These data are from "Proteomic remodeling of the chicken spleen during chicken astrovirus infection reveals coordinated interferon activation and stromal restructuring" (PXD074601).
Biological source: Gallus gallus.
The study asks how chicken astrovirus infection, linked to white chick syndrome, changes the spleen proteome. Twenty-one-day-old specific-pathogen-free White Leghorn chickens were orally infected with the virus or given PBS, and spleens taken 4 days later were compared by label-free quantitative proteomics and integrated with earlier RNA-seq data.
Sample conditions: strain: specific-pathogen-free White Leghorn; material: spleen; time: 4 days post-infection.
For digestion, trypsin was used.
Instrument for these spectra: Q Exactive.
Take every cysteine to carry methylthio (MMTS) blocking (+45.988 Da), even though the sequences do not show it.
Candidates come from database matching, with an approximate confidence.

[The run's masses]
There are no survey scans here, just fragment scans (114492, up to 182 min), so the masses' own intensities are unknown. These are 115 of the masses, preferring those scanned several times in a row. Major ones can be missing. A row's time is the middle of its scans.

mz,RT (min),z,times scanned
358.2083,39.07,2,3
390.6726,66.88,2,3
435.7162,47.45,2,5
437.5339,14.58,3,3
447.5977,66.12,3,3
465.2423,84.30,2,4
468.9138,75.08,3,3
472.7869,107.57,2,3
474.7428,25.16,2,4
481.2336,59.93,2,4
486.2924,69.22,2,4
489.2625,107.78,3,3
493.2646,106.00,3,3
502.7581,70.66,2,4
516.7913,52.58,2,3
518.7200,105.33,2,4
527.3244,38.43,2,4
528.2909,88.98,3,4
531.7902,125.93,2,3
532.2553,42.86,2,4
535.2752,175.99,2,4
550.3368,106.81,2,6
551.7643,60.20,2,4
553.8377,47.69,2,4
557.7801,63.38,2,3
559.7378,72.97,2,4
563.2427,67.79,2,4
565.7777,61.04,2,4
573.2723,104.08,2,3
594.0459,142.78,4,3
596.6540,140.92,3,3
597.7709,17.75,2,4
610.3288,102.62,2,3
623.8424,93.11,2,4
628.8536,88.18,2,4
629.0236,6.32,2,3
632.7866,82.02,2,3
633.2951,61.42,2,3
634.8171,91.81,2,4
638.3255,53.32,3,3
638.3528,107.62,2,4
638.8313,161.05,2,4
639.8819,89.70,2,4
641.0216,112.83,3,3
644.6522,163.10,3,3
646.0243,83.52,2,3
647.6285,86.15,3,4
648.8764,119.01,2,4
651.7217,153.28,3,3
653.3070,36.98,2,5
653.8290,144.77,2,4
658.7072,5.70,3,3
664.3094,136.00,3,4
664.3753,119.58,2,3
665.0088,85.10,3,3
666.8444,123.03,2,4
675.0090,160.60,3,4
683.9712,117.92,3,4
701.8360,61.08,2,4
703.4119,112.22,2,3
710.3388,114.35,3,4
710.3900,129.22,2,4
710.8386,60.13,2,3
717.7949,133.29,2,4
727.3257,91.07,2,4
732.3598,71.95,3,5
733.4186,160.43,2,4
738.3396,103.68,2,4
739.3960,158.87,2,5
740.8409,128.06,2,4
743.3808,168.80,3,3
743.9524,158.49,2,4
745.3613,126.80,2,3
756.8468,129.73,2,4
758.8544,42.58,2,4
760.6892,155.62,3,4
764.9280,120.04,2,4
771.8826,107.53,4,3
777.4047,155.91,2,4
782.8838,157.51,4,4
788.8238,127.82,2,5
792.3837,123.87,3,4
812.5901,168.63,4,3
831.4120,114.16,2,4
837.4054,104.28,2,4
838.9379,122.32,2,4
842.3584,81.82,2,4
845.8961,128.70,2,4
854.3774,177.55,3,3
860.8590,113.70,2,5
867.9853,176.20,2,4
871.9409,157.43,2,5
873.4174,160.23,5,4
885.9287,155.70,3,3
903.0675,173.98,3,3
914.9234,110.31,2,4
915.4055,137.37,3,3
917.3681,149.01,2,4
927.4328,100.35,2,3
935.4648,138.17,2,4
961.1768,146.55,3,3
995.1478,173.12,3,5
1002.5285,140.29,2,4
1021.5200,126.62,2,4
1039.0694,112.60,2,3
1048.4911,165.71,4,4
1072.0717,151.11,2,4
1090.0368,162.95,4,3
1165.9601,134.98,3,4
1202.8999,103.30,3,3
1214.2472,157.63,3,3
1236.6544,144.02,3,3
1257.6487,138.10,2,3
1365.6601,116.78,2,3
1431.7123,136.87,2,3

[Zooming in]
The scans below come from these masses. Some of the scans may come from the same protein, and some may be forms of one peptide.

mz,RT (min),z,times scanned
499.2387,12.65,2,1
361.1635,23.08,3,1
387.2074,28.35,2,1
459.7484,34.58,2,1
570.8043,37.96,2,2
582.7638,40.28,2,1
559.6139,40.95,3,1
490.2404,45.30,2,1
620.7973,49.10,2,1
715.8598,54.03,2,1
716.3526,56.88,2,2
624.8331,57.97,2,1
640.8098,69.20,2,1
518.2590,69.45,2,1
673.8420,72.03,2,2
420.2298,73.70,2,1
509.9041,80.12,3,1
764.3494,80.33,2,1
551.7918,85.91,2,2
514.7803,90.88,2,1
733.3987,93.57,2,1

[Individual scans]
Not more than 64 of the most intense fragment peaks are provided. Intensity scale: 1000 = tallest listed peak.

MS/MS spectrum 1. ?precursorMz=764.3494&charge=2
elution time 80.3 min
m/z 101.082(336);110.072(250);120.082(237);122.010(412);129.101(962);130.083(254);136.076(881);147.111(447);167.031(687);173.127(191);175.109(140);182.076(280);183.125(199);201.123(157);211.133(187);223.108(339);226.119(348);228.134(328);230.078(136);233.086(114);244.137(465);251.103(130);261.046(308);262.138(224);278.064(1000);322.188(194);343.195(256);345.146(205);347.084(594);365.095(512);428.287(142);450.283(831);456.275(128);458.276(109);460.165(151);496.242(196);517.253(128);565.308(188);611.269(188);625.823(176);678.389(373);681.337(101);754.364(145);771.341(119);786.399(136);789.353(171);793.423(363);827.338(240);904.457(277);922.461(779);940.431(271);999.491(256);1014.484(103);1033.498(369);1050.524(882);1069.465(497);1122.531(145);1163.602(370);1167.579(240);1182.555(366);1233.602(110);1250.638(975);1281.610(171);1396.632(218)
Assignments: 147.111 (y1 +K), 450.283 (y3 +FR), 565.308 (y4 +D), 678.389 (y5 +L), 793.423 (y6 +D), 922.461 (y7 +E), 1050.524 (y8 +Q), 1163.602 (y9 +L), 1250.638 (y10 +S), 625.823 (y10^2+), 278.064 (b2 +CQ), 365.095 (b3 +S), 129.101 (y1-H2O), 904.457 (y7-H2O), 1033.498 (y8-NH3), 517.253 (y8-NH3^2+), 1233.602 (y10-NH3), 681.337 (y11-NH3^2+), 347.084 (b3-H2O), 460.165 (b4-H2O), 122.010 (a1), 173.127 (internal SL-CO), 201.123 (internal SL), 120.082 (Imm-F)
First choice: CQSLQEDLDFRK [near certain, 99%]

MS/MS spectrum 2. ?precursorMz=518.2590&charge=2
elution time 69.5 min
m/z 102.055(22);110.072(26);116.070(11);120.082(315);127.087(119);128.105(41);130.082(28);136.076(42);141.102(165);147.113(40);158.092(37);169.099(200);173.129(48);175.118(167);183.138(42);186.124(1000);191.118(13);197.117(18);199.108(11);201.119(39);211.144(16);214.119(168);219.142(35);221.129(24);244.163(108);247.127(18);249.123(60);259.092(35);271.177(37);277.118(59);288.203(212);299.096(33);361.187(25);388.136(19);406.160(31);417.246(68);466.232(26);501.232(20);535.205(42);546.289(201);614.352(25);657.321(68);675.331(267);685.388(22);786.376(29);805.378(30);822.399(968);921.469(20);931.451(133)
Assignments: 175.118 (y1 +R), 288.203 (y2 +I), 417.246 (y3 +E), 546.289 (y4 +E), 675.331 (y5 +E), 822.399 (y6 +F), 921.469 (y7 +V), 214.119 (b2 +NV), 361.187 (b3 +F), 158.092 (y1-NH3), 271.177 (y2-NH3), 657.321 (y5-H2O), 805.378 (y6-NH3), 186.124 (a2), 249.123 (internal FE-CO), 259.092 (internal EE), 277.118 (internal FE), 388.136 (internal EEE), 406.160 (internal FEE), 535.205 (internal FEEE), 102.055 (Imm-E), 120.082 (Imm-F)
First choice: NVFEEEIR [near certain, 99%]

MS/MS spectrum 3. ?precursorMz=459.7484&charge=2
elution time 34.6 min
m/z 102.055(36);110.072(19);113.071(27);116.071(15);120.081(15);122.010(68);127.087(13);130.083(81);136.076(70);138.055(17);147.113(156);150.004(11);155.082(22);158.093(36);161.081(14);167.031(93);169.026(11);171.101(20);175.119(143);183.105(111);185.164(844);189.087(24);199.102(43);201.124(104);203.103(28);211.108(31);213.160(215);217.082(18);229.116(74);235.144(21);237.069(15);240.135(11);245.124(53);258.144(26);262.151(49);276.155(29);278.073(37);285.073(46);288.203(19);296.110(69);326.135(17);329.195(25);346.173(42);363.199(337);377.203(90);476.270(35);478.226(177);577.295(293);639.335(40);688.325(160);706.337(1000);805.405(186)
Assignments: 175.119 (y1 +R), 262.151 (y2 +S), 363.199 (y3 +T), 478.226 (y4 +D), 577.295 (y5 +V), 706.337 (y6 +E), 805.405 (y7 +V), 213.160 (b2 +LV), 158.093 (y1-NH3), 245.124 (y2-NH3), 346.173 (y3-NH3), 688.325 (y6-H2O), 639.335 (b6-H2O), 185.164 (a2), 189.087 (internal TS), 201.124 (internal VE-CO), 211.108 (internal VE-H2O), 217.082 (internal DT), 229.116 (internal VE), 102.055 (Imm-E)
First choice: LVEVDTSR [near certain, 99%]

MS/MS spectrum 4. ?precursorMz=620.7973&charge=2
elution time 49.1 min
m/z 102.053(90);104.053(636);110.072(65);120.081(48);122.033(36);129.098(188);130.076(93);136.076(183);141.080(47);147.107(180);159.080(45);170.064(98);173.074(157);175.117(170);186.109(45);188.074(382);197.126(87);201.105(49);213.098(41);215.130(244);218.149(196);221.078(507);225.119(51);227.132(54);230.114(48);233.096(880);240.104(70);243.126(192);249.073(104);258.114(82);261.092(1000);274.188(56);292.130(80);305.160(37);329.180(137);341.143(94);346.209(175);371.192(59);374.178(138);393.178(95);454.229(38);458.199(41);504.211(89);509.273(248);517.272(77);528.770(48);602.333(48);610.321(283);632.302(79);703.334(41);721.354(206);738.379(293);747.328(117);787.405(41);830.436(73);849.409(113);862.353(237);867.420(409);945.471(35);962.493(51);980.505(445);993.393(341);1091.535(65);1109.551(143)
Assignments: 218.149 (y2 +AK), 346.209 (y3 +Q), 509.273 (y4 +Y), 610.321 (y5 +T), 738.379 (y6 +Q), 867.420 (y7 +E), 980.505 (y8 +L), 1109.551 (y9 +E), 261.092 (b2 +ME), 374.178 (b3 +L), 329.180 (y3-NH3), 721.354 (y6-NH3), 849.409 (y7-H2O), 962.493 (y8-H2O), 1091.535 (y9-H2O), 233.096 (a2), 230.114 (internal QT), 292.130 (internal YQ), 371.192 (internal LEQ), 393.178 (internal QTY), 104.053 (Imm-M), 136.076 (Imm-Y)
First choice: MELEQTYQAK [near certain, 99%]

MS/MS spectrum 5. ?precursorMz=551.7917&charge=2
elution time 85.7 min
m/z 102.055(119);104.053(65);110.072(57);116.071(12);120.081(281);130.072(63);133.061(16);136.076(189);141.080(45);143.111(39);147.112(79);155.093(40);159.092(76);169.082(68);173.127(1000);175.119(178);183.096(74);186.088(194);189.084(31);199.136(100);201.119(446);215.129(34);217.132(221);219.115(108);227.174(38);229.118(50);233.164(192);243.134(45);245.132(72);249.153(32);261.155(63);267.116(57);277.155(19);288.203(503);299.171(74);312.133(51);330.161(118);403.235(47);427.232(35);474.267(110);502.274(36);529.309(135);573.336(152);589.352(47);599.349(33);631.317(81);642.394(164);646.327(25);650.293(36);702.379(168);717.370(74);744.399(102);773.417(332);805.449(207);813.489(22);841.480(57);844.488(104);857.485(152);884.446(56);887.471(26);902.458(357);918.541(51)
Assignments: 175.119 (y1 +R), 288.203 (y2 +L), 403.235 (y3 +D), 474.267 (y4 +A), 573.336 (y5 +V), 702.379 (y6 +E), 773.417 (y7 +A), 902.458 (y8 +E), 884.446 (y8-H2O), 173.127 (a2), 229.118 (internal EV), 243.134 (internal LE), 102.055 (Imm-E)
First choice: SLEAEVADLR [near certain, 99%]

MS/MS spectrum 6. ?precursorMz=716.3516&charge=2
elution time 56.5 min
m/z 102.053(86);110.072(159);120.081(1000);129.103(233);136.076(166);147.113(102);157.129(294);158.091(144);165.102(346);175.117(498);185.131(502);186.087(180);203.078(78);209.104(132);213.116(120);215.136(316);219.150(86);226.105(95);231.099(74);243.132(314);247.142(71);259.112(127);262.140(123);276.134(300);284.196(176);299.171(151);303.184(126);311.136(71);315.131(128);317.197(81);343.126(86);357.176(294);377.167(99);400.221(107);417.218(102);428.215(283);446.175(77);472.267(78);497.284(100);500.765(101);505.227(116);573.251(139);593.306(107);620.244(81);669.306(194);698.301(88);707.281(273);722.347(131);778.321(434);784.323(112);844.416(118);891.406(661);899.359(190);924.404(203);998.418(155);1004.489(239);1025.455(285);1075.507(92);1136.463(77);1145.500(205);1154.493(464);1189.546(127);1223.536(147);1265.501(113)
Assignments: 147.113 (y1 +K), 262.140 (y2 +D), 377.167 (y3 +N(deam)), 505.227 (y4 +Q), 620.244 (y5 +D), 707.281 (y6 +S), 778.321 (y7 +A), 891.406 (y8 +L), 1004.489 (y9 +I), 243.132 (b2 +LE), 357.176 (b3 +N), 428.215 (b4 +A), 129.103 (y1-H2O), 215.136 (a2), 400.221 (a4), 299.171 (internal NAI), 315.131 (internal ENA)
First choice: LENAILASDQN(deam)DK [near certain, 99%]

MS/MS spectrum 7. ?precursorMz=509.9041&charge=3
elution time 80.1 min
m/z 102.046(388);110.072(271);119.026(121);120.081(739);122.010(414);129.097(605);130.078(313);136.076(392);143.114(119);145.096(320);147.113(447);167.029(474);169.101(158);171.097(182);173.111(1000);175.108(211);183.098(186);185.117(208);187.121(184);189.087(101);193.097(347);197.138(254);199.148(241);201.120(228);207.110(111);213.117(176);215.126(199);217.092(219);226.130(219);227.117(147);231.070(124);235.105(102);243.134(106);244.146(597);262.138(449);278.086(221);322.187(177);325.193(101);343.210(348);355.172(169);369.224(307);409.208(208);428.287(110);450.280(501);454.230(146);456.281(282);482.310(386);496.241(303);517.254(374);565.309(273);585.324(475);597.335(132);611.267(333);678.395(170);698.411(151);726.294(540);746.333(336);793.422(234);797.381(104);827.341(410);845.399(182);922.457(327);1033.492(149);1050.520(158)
The same neutral mass as scan 1, in a different charge state and at about the same time. Shared peaks include that scan's y1, y3, y4, y5, y6, y7 and y8.
Assignments: 147.113 (y1 +K), 450.280 (y3 +FR), 565.309 (y4 +D), 678.395 (y5 +L), 793.422 (y6 +D), 922.457 (y7 +E), 1050.520 (y8 +Q), 1033.492 (y8-NH3), 517.254 (y8-NH3^2+), 122.010 (a1), 120.081 (Imm-F)
First choice: CQSLQEDLDFRK [near certain, 99%]

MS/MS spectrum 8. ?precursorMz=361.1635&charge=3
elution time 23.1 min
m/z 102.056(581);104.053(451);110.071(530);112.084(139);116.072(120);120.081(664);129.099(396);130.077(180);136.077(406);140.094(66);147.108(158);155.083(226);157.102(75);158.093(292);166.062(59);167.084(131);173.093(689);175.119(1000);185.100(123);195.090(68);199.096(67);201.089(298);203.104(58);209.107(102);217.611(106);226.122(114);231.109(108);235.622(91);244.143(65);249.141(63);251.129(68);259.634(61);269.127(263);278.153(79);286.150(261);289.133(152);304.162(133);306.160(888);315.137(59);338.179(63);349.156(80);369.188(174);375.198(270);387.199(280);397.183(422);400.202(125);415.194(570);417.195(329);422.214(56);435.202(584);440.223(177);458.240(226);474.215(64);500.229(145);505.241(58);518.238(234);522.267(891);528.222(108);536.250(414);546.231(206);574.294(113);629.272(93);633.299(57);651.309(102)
Assignments: 175.119 (y1 +R), 306.160 (y2 +M), 435.202 (y3 +E), 536.250 (y4 +T), 286.150 (b2 +ER), 415.194 (b3 +E), 546.231 (b4 +M), 158.093 (y1-NH3), 289.133 (y2-NH3), 417.195 (y3-H2O), 518.238 (y4-H2O), 269.127 (b2-NH3), 397.183 (b3-H2O), 199.096 (b3-H2O^2+), 528.222 (b4-H2O), 629.272 (b5-H2O), 315.137 (b5-H2O^2+), 102.056 (a1), 387.199 (a3), 104.053 (Imm-M)
First choice: EREMTEMR [near certain, 99%]

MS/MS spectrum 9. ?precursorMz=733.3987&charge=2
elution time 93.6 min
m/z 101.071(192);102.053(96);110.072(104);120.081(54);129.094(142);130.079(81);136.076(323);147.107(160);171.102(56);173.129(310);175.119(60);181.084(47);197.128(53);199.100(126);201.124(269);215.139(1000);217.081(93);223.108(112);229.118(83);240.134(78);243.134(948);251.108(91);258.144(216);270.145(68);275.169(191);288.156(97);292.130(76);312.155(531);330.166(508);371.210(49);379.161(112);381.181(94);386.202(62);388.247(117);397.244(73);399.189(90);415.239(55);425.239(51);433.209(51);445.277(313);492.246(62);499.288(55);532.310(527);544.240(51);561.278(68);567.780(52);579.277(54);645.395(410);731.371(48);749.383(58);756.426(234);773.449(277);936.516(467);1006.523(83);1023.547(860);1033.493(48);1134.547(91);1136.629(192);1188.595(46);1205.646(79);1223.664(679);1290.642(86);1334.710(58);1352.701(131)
Assignments: 275.169 (y2 +QK), 445.277 (y4 +GL), 532.310 (y5 +S), 645.395 (y6 +L), 773.449 (y7 +Q), 936.516 (y8 +Y), 1023.547 (y9 +S), 1136.629 (y10 +L), 1223.664 (y11 +S), 1352.701 (y12 +E), 243.134 (b2 +IE), 330.166 (b3 +S), 258.144 (y2-NH3), 756.426 (y7-NH3), 1006.523 (y9-NH3), 1205.646 (y11-H2O), 312.155 (b3-H2O), 425.239 (b4-H2O), 215.139 (a2), 173.129 (internal SL-CO), 201.124 (internal SL), 217.081 (internal ES), 270.145 (internal SLS-H2O), 288.156 (internal SLS), 292.130 (internal YQ), 379.161 (internal SYQ), 386.202 (internal QLSG), 492.246 (internal LSYQ), 101.071 (Imm-Q), 136.076 (Imm-Y)
First choice: IESLSYQLSGLQK [near certain, 99%]

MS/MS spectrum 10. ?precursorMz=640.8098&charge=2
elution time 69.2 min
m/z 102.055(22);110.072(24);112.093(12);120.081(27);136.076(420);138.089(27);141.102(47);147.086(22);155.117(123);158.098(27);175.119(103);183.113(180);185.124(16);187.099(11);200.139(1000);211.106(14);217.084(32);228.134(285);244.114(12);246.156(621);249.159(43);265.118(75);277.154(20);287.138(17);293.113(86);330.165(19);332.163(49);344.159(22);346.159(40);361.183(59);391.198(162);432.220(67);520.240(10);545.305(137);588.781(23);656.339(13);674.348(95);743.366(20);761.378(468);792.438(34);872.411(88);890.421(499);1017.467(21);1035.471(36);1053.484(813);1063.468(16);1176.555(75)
Assignments: 175.119 (y1 +R), 246.156 (y2 +A), 361.183 (y3 +D), 432.220 (y4 +A), 545.305 (y5 +L), 674.348 (y6 +E), 761.378 (y7 +S), 890.421 (y8 +E), 1053.484 (y9 +Y), 228.134 (b2 +NL), 391.198 (b3 +Y), 520.240 (b4 +E), 1035.471 (b9), 344.159 (y3-NH3), 656.339 (y6-H2O), 743.366 (y7-H2O), 872.411 (y8-H2O), 211.106 (b2-NH3), 200.139 (a2), 217.084 (internal ES), 249.159 (internal LY-CO), 265.118 (internal YE-CO), 277.154 (internal LY), 293.113 (internal YE), 330.165 (internal SEL), 102.055 (Imm-E), 136.076 (Imm-Y)
First choice: NLYESELADAR [near certain, 99%]

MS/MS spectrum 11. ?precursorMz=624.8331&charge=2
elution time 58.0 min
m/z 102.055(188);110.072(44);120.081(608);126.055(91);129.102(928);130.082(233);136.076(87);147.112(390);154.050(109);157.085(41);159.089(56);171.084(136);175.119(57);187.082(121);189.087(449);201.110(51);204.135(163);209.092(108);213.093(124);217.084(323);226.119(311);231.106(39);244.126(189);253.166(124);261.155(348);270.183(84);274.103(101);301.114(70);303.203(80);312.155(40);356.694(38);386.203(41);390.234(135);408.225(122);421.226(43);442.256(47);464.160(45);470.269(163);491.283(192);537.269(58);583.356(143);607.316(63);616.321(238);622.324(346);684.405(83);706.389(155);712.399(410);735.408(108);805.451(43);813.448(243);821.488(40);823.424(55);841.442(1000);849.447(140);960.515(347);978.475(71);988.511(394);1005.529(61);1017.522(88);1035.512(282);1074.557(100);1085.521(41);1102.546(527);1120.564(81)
Assignments: 147.112 (y1 +K), 261.155 (y2 +N), 408.225 (y3 +F), 537.269 (y4 +E), 470.269 (b4), 583.356 (b5 +L), 712.399 (b6 +E), 841.442 (b7 +E), 421.226 (b7^2+), 988.511 (b8 +F), 1102.546 (b9 +N), 129.102 (y1-H2O), 244.126 (y2-NH3), 253.166 (b2-NH3), 823.424 (b7-H2O), 1085.521 (b9-NH3), 684.405 (a6), 813.448 (a7), 960.515 (a8), 1074.557 (a9), 616.321 (prec-NH3^2+), 102.055 (Imm-E), 120.081 (Imm-F)
First choice: LRAELEEFNK [near certain, 99%]

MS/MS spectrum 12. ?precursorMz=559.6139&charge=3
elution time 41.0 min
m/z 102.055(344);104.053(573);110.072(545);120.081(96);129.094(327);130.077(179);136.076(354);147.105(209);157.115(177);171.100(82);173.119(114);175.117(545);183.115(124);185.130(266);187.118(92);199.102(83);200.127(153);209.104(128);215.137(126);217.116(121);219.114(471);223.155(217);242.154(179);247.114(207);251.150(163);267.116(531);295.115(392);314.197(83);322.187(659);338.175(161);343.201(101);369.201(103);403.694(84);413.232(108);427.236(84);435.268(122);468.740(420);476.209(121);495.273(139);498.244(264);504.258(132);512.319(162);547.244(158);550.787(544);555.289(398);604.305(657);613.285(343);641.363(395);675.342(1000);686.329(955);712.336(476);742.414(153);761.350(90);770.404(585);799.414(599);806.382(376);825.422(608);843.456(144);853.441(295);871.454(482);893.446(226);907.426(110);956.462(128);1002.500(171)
Assignments: 604.305 (y5), 675.342 (y6 +A), 338.175 (y6^2+), 806.382 (y7 +M), 403.694 (y7^2+), 907.426 (y8 +T), 512.319 (b4), 641.363 (b5 +E), 770.404 (b6 +E), 871.454 (b7 +T), 1002.500 (b8 +M), 853.441 (b7-H2O), 742.414 (a6), 843.456 (a7), 102.055 (Imm-E), 104.053 (Imm-M)
First choice: IRELEETMAGERDK [very likely, 90%]

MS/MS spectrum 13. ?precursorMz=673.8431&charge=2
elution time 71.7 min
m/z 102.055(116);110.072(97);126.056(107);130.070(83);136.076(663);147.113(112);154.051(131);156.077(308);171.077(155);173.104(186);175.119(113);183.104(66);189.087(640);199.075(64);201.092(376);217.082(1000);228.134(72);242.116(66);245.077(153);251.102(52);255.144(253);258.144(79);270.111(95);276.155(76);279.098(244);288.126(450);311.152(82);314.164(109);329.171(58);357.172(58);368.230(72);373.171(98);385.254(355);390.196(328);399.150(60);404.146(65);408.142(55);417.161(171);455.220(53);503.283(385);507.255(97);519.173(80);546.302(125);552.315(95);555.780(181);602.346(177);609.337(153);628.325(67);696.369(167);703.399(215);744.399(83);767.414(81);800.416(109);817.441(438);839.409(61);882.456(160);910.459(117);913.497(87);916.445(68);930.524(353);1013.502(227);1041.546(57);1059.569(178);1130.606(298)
Assignments: 147.113 (y1 +K), 276.155 (y2 +E), 390.196 (y3 +N), 503.283 (y4 +L), 602.346 (y5 +V), 703.399 (y6 +T), 817.441 (y7 +N), 930.524 (y8 +L), 1059.569 (y9 +E), 1130.606 (y10 +A), 217.082 (b2 +SE), 417.161 (b4 +AE), 258.144 (y2-H2O), 373.171 (y3-NH3), 800.416 (y7-NH3), 913.497 (y8-NH3), 270.111 (b3-H2O), 399.150 (b4-H2O), 189.087 (a2), 228.134 (internal LN), 102.055 (Imm-E)
First choice: SEAELNTVLNEK [near certain, 99%]

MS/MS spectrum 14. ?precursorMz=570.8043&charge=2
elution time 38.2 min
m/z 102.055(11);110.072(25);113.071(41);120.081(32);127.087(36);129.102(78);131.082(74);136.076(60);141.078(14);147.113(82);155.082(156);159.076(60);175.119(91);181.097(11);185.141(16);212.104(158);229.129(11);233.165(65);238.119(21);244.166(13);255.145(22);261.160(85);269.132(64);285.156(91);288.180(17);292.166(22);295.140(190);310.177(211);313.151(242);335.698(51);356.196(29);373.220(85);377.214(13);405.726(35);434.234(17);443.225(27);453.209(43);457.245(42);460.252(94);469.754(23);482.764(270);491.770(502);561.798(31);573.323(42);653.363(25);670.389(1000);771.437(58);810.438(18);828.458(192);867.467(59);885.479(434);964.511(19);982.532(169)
Assignments: 175.119 (y1 +R), 373.220 (y3 +PT), 460.252 (y4 +S), 670.389 (y6 +PL), 335.698 (y6^2+), 771.437 (y7 +T), 828.458 (y8 +G), 885.479 (y9 +G), 982.532 (y10 +P), 491.770 (y10^2+), 159.076 (b2 +GT), 313.151 (b4 +PG), 356.196 (y3-NH3), 443.225 (y4-NH3), 653.363 (y6-NH3), 377.214 (y7-H2O^2+), 405.726 (y8-H2O^2+), 867.467 (y9-H2O), 434.234 (y9-H2O^2+), 482.764 (y10-H2O^2+), 238.119 (b3-H2O), 295.140 (b4-H2O), 453.209 (b6-H2O), 131.082 (a2), 285.156 (a4), 561.798 (prec-H2O^2+), 127.087 (internal PG-CO), 155.082 (internal PG), 212.104 (internal PGG)
First choice: GTPGGTPLSPTR [near certain, 99%]

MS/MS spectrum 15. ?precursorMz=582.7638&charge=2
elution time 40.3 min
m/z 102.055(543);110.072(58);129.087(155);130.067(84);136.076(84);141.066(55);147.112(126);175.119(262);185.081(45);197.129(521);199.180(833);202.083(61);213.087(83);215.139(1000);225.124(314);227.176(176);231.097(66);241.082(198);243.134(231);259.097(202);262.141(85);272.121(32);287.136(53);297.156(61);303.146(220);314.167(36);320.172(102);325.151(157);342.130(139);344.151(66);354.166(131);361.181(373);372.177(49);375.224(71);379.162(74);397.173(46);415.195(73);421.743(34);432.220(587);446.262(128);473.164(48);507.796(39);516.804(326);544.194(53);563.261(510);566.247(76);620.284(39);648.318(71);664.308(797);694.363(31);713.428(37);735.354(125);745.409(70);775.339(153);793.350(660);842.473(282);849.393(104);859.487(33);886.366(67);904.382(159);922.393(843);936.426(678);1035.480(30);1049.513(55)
Assignments: 175.119 (y1 +R), 361.181 (y3 +GE), 432.220 (y4 +A), 563.261 (y5 +M), 664.308 (y6 +T), 793.350 (y7 +E), 922.393 (y8 +E), 1035.480 (y9 +L), 243.134 (b2 +EL), 372.177 (b3 +E), 287.136 (y2-NH3), 415.195 (y4-NH3), 775.339 (y7-H2O), 904.382 (y8-H2O), 225.124 (b2-H2O), 354.166 (b3-H2O), 102.055 (a1), 215.139 (a2), 213.087 (internal ET-H2O), 231.097 (internal ET)
First choice: ELEETMAGER [near certain, 99%]

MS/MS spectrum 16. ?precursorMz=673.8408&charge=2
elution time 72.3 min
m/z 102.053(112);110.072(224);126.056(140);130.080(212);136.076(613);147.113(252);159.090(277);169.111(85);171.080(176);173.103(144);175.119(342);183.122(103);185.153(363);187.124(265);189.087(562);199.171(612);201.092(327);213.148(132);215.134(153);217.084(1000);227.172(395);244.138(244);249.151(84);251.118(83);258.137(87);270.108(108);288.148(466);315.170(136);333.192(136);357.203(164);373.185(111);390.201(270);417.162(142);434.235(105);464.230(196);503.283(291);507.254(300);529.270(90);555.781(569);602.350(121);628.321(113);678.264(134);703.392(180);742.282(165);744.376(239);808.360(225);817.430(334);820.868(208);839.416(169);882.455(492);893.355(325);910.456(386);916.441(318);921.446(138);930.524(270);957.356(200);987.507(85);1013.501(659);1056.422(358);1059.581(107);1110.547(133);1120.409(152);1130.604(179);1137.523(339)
Same precursor as scan 13. Recurring here: that scan's y3, y4, y5, y6, y7, y8, y9 and y10.
Assignments: 147.113 (y1 +K), 390.201 (y3 +NE), 503.283 (y4 +L), 602.350 (y5 +V), 703.392 (y6 +T), 817.430 (y7 +N), 930.524 (y8 +L), 1059.581 (y9 +E), 1130.604 (y10 +A), 217.084 (b2 +SE), 417.162 (b4 +AE), 270.108 (b3-H2O), 189.087 (a2)
First choice: SEAELNTVLNEK [near certain, 99%]

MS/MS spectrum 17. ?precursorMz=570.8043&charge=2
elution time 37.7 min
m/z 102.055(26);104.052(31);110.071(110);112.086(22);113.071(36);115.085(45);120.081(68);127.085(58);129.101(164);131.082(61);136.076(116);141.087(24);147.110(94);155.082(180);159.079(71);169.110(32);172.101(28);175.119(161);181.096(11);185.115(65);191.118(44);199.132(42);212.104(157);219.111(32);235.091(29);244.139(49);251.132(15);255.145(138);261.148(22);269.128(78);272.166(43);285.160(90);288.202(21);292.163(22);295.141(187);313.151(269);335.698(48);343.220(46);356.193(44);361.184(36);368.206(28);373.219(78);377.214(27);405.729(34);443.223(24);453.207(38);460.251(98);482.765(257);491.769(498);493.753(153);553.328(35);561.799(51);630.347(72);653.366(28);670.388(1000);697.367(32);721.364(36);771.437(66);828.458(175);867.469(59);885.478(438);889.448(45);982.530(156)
The same precursor as scan 14. The peaks in common include that scan's y4, y6, y6^2+, y7, y8, y9, y10 and y10^2+.
Assignments: 175.119 (y1 +R), 373.219 (y3 +PT), 460.251 (y4 +S), 670.388 (y6 +PL), 335.698 (y6^2+), 771.437 (y7 +T), 828.458 (y8 +G), 885.478 (y9 +G), 982.530 (y10 +P), 491.769 (y10^2+), 313.151 (b4), 356.193 (y3-NH3), 443.223 (y4-NH3), 653.366 (y6-NH3), 377.214 (y7-H2O^2+), 405.729 (y8-H2O^2+), 867.469 (y9-H2O), 482.765 (y10-H2O^2+), 295.141 (b4-H2O), 453.207 (b6-H2O), 131.082 (a2), 561.799 (prec-H2O^2+), 127.085 (internal PG-CO), 155.082 (internal PG), 212.104 (internal PGG), 112.086 (Imm-R-NH3)
First choice: GTPGGTPLSPTR [near certain, 99%]

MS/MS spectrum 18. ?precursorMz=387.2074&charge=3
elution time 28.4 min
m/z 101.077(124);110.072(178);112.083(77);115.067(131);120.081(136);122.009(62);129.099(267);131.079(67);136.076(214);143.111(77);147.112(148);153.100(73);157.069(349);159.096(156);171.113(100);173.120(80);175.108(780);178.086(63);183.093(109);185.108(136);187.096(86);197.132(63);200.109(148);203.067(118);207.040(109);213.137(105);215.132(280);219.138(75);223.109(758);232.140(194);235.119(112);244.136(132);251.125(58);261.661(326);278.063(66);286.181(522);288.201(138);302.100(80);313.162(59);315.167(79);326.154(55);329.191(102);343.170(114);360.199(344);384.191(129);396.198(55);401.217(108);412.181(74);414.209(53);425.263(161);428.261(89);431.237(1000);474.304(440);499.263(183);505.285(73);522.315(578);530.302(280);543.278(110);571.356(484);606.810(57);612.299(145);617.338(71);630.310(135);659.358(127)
Assignments: 232.140 (y2 +GR), 360.199 (y3 +Q), 431.237 (y4 +A), 530.302 (y5 +V), 617.338 (y6 +S), 315.167 (b3 +KDA), 543.278 (b5 +DL), 630.310 (b6 +S), 343.170 (y3-NH3), 414.209 (y4-NH3), 412.181 (b4-H2O), 612.299 (b6-H2O), 302.100 (internal DAD)
First choice: KDADLSVAQGR [near certain, 99%]

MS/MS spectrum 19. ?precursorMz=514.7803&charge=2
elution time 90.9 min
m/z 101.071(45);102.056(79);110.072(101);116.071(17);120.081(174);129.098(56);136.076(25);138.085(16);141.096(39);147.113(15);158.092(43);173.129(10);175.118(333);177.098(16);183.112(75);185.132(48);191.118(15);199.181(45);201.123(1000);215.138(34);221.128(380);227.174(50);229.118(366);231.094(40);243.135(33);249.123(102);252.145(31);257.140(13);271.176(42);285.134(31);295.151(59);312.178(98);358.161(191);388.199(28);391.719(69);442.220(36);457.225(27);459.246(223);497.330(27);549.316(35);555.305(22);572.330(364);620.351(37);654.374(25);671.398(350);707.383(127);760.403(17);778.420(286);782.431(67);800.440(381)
Assignments: 175.118 (y1 +R), 312.178 (y2 +H), 459.246 (y3 +F), 572.330 (y4 +L), 671.398 (y5 +V), 800.440 (y6 +E), 229.118 (b2 +DL), 358.161 (b3 +E), 457.225 (b4 +V), 158.092 (y1-NH3), 295.151 (y2-NH3), 442.220 (y3-NH3), 555.305 (y4-NH3), 654.374 (y5-NH3), 782.431 (y6-H2O), 391.719 (y6-H2O^2+), 201.123 (a2), 215.138 (internal LE-CO), 243.135 (internal LE), 257.140 (internal FH-CO), 285.134 (internal FH), 102.056 (Imm-E), 110.072 (Imm-H), 120.081 (Imm-F)
First choice: DLEVLFHR [near certain, 99%]

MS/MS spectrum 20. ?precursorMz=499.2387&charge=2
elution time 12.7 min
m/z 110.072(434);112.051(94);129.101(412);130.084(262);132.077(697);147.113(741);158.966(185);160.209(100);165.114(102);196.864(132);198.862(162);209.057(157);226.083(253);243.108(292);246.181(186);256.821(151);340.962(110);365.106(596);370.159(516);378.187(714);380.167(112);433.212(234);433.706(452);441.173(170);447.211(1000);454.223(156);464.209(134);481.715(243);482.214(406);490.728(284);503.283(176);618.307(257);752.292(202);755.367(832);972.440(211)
Assignments: 147.113 (y1 +K), 246.181 (y2 +V), 503.283 (y4 +EQ), 618.307 (y5 +D), 755.367 (y6 +H), 378.187 (y6^2+), 243.108 (b2 +NQ), 380.167 (b3 +H), 752.292 (b6 +DEQ), 129.101 (y1-H2O), 130.084 (y1-NH3), 433.212 (y7-H2O^2+), 433.706 (y7-NH3^2+), 226.083 (b2-NH3), 490.728 (prec-NH3^2+), 110.072 (Imm-H)
First choice: NQHDEQVK [near certain, 99%]

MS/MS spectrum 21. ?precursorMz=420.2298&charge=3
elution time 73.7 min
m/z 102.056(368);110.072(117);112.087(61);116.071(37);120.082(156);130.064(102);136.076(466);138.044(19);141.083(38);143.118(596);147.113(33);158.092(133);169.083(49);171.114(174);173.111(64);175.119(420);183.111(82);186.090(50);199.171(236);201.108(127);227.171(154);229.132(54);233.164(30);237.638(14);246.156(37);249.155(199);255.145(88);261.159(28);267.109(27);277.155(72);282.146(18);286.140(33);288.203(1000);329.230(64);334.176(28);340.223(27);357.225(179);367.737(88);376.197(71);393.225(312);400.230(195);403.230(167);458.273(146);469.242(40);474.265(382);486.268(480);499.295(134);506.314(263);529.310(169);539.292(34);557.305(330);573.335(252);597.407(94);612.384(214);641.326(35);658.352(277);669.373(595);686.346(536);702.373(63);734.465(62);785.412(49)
Relative to scan 5, the neutral mass is about 156.10 Da heavier. Shared peaks include that scan's y1, y2, y3, y4, y5 and y6.
Assignments: 175.119 (y1 +R), 288.203 (y2 +L), 403.230 (y3 +D), 474.265 (y4 +A), 237.638 (y4^2+), 573.335 (y5 +V), 702.373 (y6 +E), 357.225 (b3 +RSL), 486.268 (b4 +E), 557.305 (b5 +A), 686.346 (b6 +E), 785.412 (b7 +V), 158.092 (y1-NH3), 469.242 (b4-NH3), 539.292 (b5-H2O), 329.230 (a3), 458.273 (a4), 529.310 (a5), 658.352 (a6), 286.140 (internal VAD), 102.056 (Imm-E), 112.087 (Imm-R-NH3)
First choice: RSLEAEVADLR [near certain, 99%]

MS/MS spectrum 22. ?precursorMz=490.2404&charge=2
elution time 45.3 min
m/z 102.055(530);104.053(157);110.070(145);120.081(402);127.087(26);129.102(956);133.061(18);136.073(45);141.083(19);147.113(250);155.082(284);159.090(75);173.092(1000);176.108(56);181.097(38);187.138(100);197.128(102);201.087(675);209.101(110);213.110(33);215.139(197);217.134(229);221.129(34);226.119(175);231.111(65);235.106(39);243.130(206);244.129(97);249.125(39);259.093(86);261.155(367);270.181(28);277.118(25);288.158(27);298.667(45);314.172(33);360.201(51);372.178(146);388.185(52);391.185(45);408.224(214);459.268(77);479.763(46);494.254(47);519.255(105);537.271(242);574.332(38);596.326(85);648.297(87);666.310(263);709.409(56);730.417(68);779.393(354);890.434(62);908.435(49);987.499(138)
Relative to scan 11, the neutral mass is about 269.19 Da lighter. Shared peaks include that scan's y1, y2, y3 and y4. Moved by the same mass: that scan's b4 to 201.087 (b2 here), b5 to 314.172 (b3 here).
Assignments: 147.113 (y1 +K), 261.155 (y2 +N), 408.224 (y3 +F), 537.271 (y4 +E), 666.310 (y5 +E), 779.393 (y6 +L), 908.435 (y7 +E), 201.087 (b2 +AE), 314.172 (b3 +L), 129.102 (y1-H2O), 244.129 (y2-NH3), 519.255 (y4-H2O), 648.297 (y5-H2O), 890.434 (y7-H2O), 173.092 (a2), 249.125 (internal EF-CO), 259.093 (internal EE), 277.118 (internal EF), 372.178 (internal ELE), 102.055 (Imm-E), 120.081 (Imm-F)
First choice: AELEEFNK [near certain, 99%]

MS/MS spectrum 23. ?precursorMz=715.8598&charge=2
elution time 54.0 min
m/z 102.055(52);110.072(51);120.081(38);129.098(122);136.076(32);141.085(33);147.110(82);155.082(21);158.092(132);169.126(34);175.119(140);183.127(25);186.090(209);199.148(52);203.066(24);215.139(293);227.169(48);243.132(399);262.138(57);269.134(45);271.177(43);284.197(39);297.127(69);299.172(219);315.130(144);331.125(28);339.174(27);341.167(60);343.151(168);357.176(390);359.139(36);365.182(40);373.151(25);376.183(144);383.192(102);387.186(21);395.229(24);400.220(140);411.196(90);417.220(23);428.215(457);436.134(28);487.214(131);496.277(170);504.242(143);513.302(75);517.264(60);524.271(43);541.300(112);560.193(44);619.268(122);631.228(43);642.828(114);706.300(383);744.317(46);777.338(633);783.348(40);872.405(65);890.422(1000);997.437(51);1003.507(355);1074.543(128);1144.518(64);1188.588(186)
Relative to scan 6, the neutral mass is about 0.98 Da lighter. The peaks in common include scan 6's b2, b3, b4 and y2. Shifted by that mass: scan 6's y3 to 376.183, y4 to 504.242, y5 to 619.268, y6 to 706.300, y7 to 777.338.
Assignments: 262.138 (y2 +DK), 376.183 (y3 +N), 504.242 (y4 +Q), 619.268 (y5 +D), 706.300 (y6 +S), 777.338 (y7 +A), 890.422 (y8 +L), 1003.507 (y9 +I), 1074.543 (y10 +A), 1188.588 (y11 +N), 243.132 (b2 +LE), 357.176 (b3 +N), 428.215 (b4 +A), 541.300 (b5 +I), 487.214 (y4-NH3), 872.405 (y8-H2O), 524.271 (b5-NH3), 215.139 (a2), 400.220 (a4), 513.302 (a5), 203.066 (internal SD), 299.172 (internal NAI), 315.130 (internal ENA), 331.125 (internal SDQ), 387.186 (internal LASD), 102.055 (Imm-E)
First choice: LENAILASDQNDK [near certain, 99%]

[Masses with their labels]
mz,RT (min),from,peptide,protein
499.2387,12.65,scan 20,NQHDEQVK,LMNB2
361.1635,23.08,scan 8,EREMTEMR,LMNB2
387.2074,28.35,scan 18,KDADLSVAQGR,LMNB2
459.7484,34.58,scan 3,LVEVDTSR,LMNB2
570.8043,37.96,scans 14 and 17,GTPGGTPLSPTR,LMNB2
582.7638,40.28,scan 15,ELEETMAGER,a variant or close relative of LMNB2
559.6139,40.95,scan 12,IRELEETMAGERDK,a variant or close relative of LMNB2
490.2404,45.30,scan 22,AELEEFNK,LMNB2
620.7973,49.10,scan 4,MELEQTYQAK,LMNB2
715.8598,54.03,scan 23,LENAILASDQNDK,LMNB2
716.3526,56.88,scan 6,LENAILASDQN(deam)DK,LMNB2
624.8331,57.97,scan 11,LRAELEEFNK,LMNB2
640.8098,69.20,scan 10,NLYESELADAR,LMNB2
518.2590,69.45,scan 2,NVFEEEIR,LMNB2
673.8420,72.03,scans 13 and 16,SEAELNTVLNEK,LMNB2
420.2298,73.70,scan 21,RSLEAEVADLR,LMNB2
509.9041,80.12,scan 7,CQSLQEDLDFRK,LMNB2
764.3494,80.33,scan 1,CQSLQEDLDFRK,LMNB2
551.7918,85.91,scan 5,SLEAEVADLR,LMNB2
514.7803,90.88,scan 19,DLEVLFHR,LMNB2
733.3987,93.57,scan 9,IESLSYQLSGLQK,a variant or close relative of LMNB2

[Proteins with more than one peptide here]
- Scans 1, 2, 3, 4, 5, 6, 7, 8, 9, 10, 11, 12, 13, 14, 15, 16, 17, 18, 19, 20, 21, 22 and 23: 19 peptides of Lamin-B2 (LMNB2, P14732) or of its close relatives.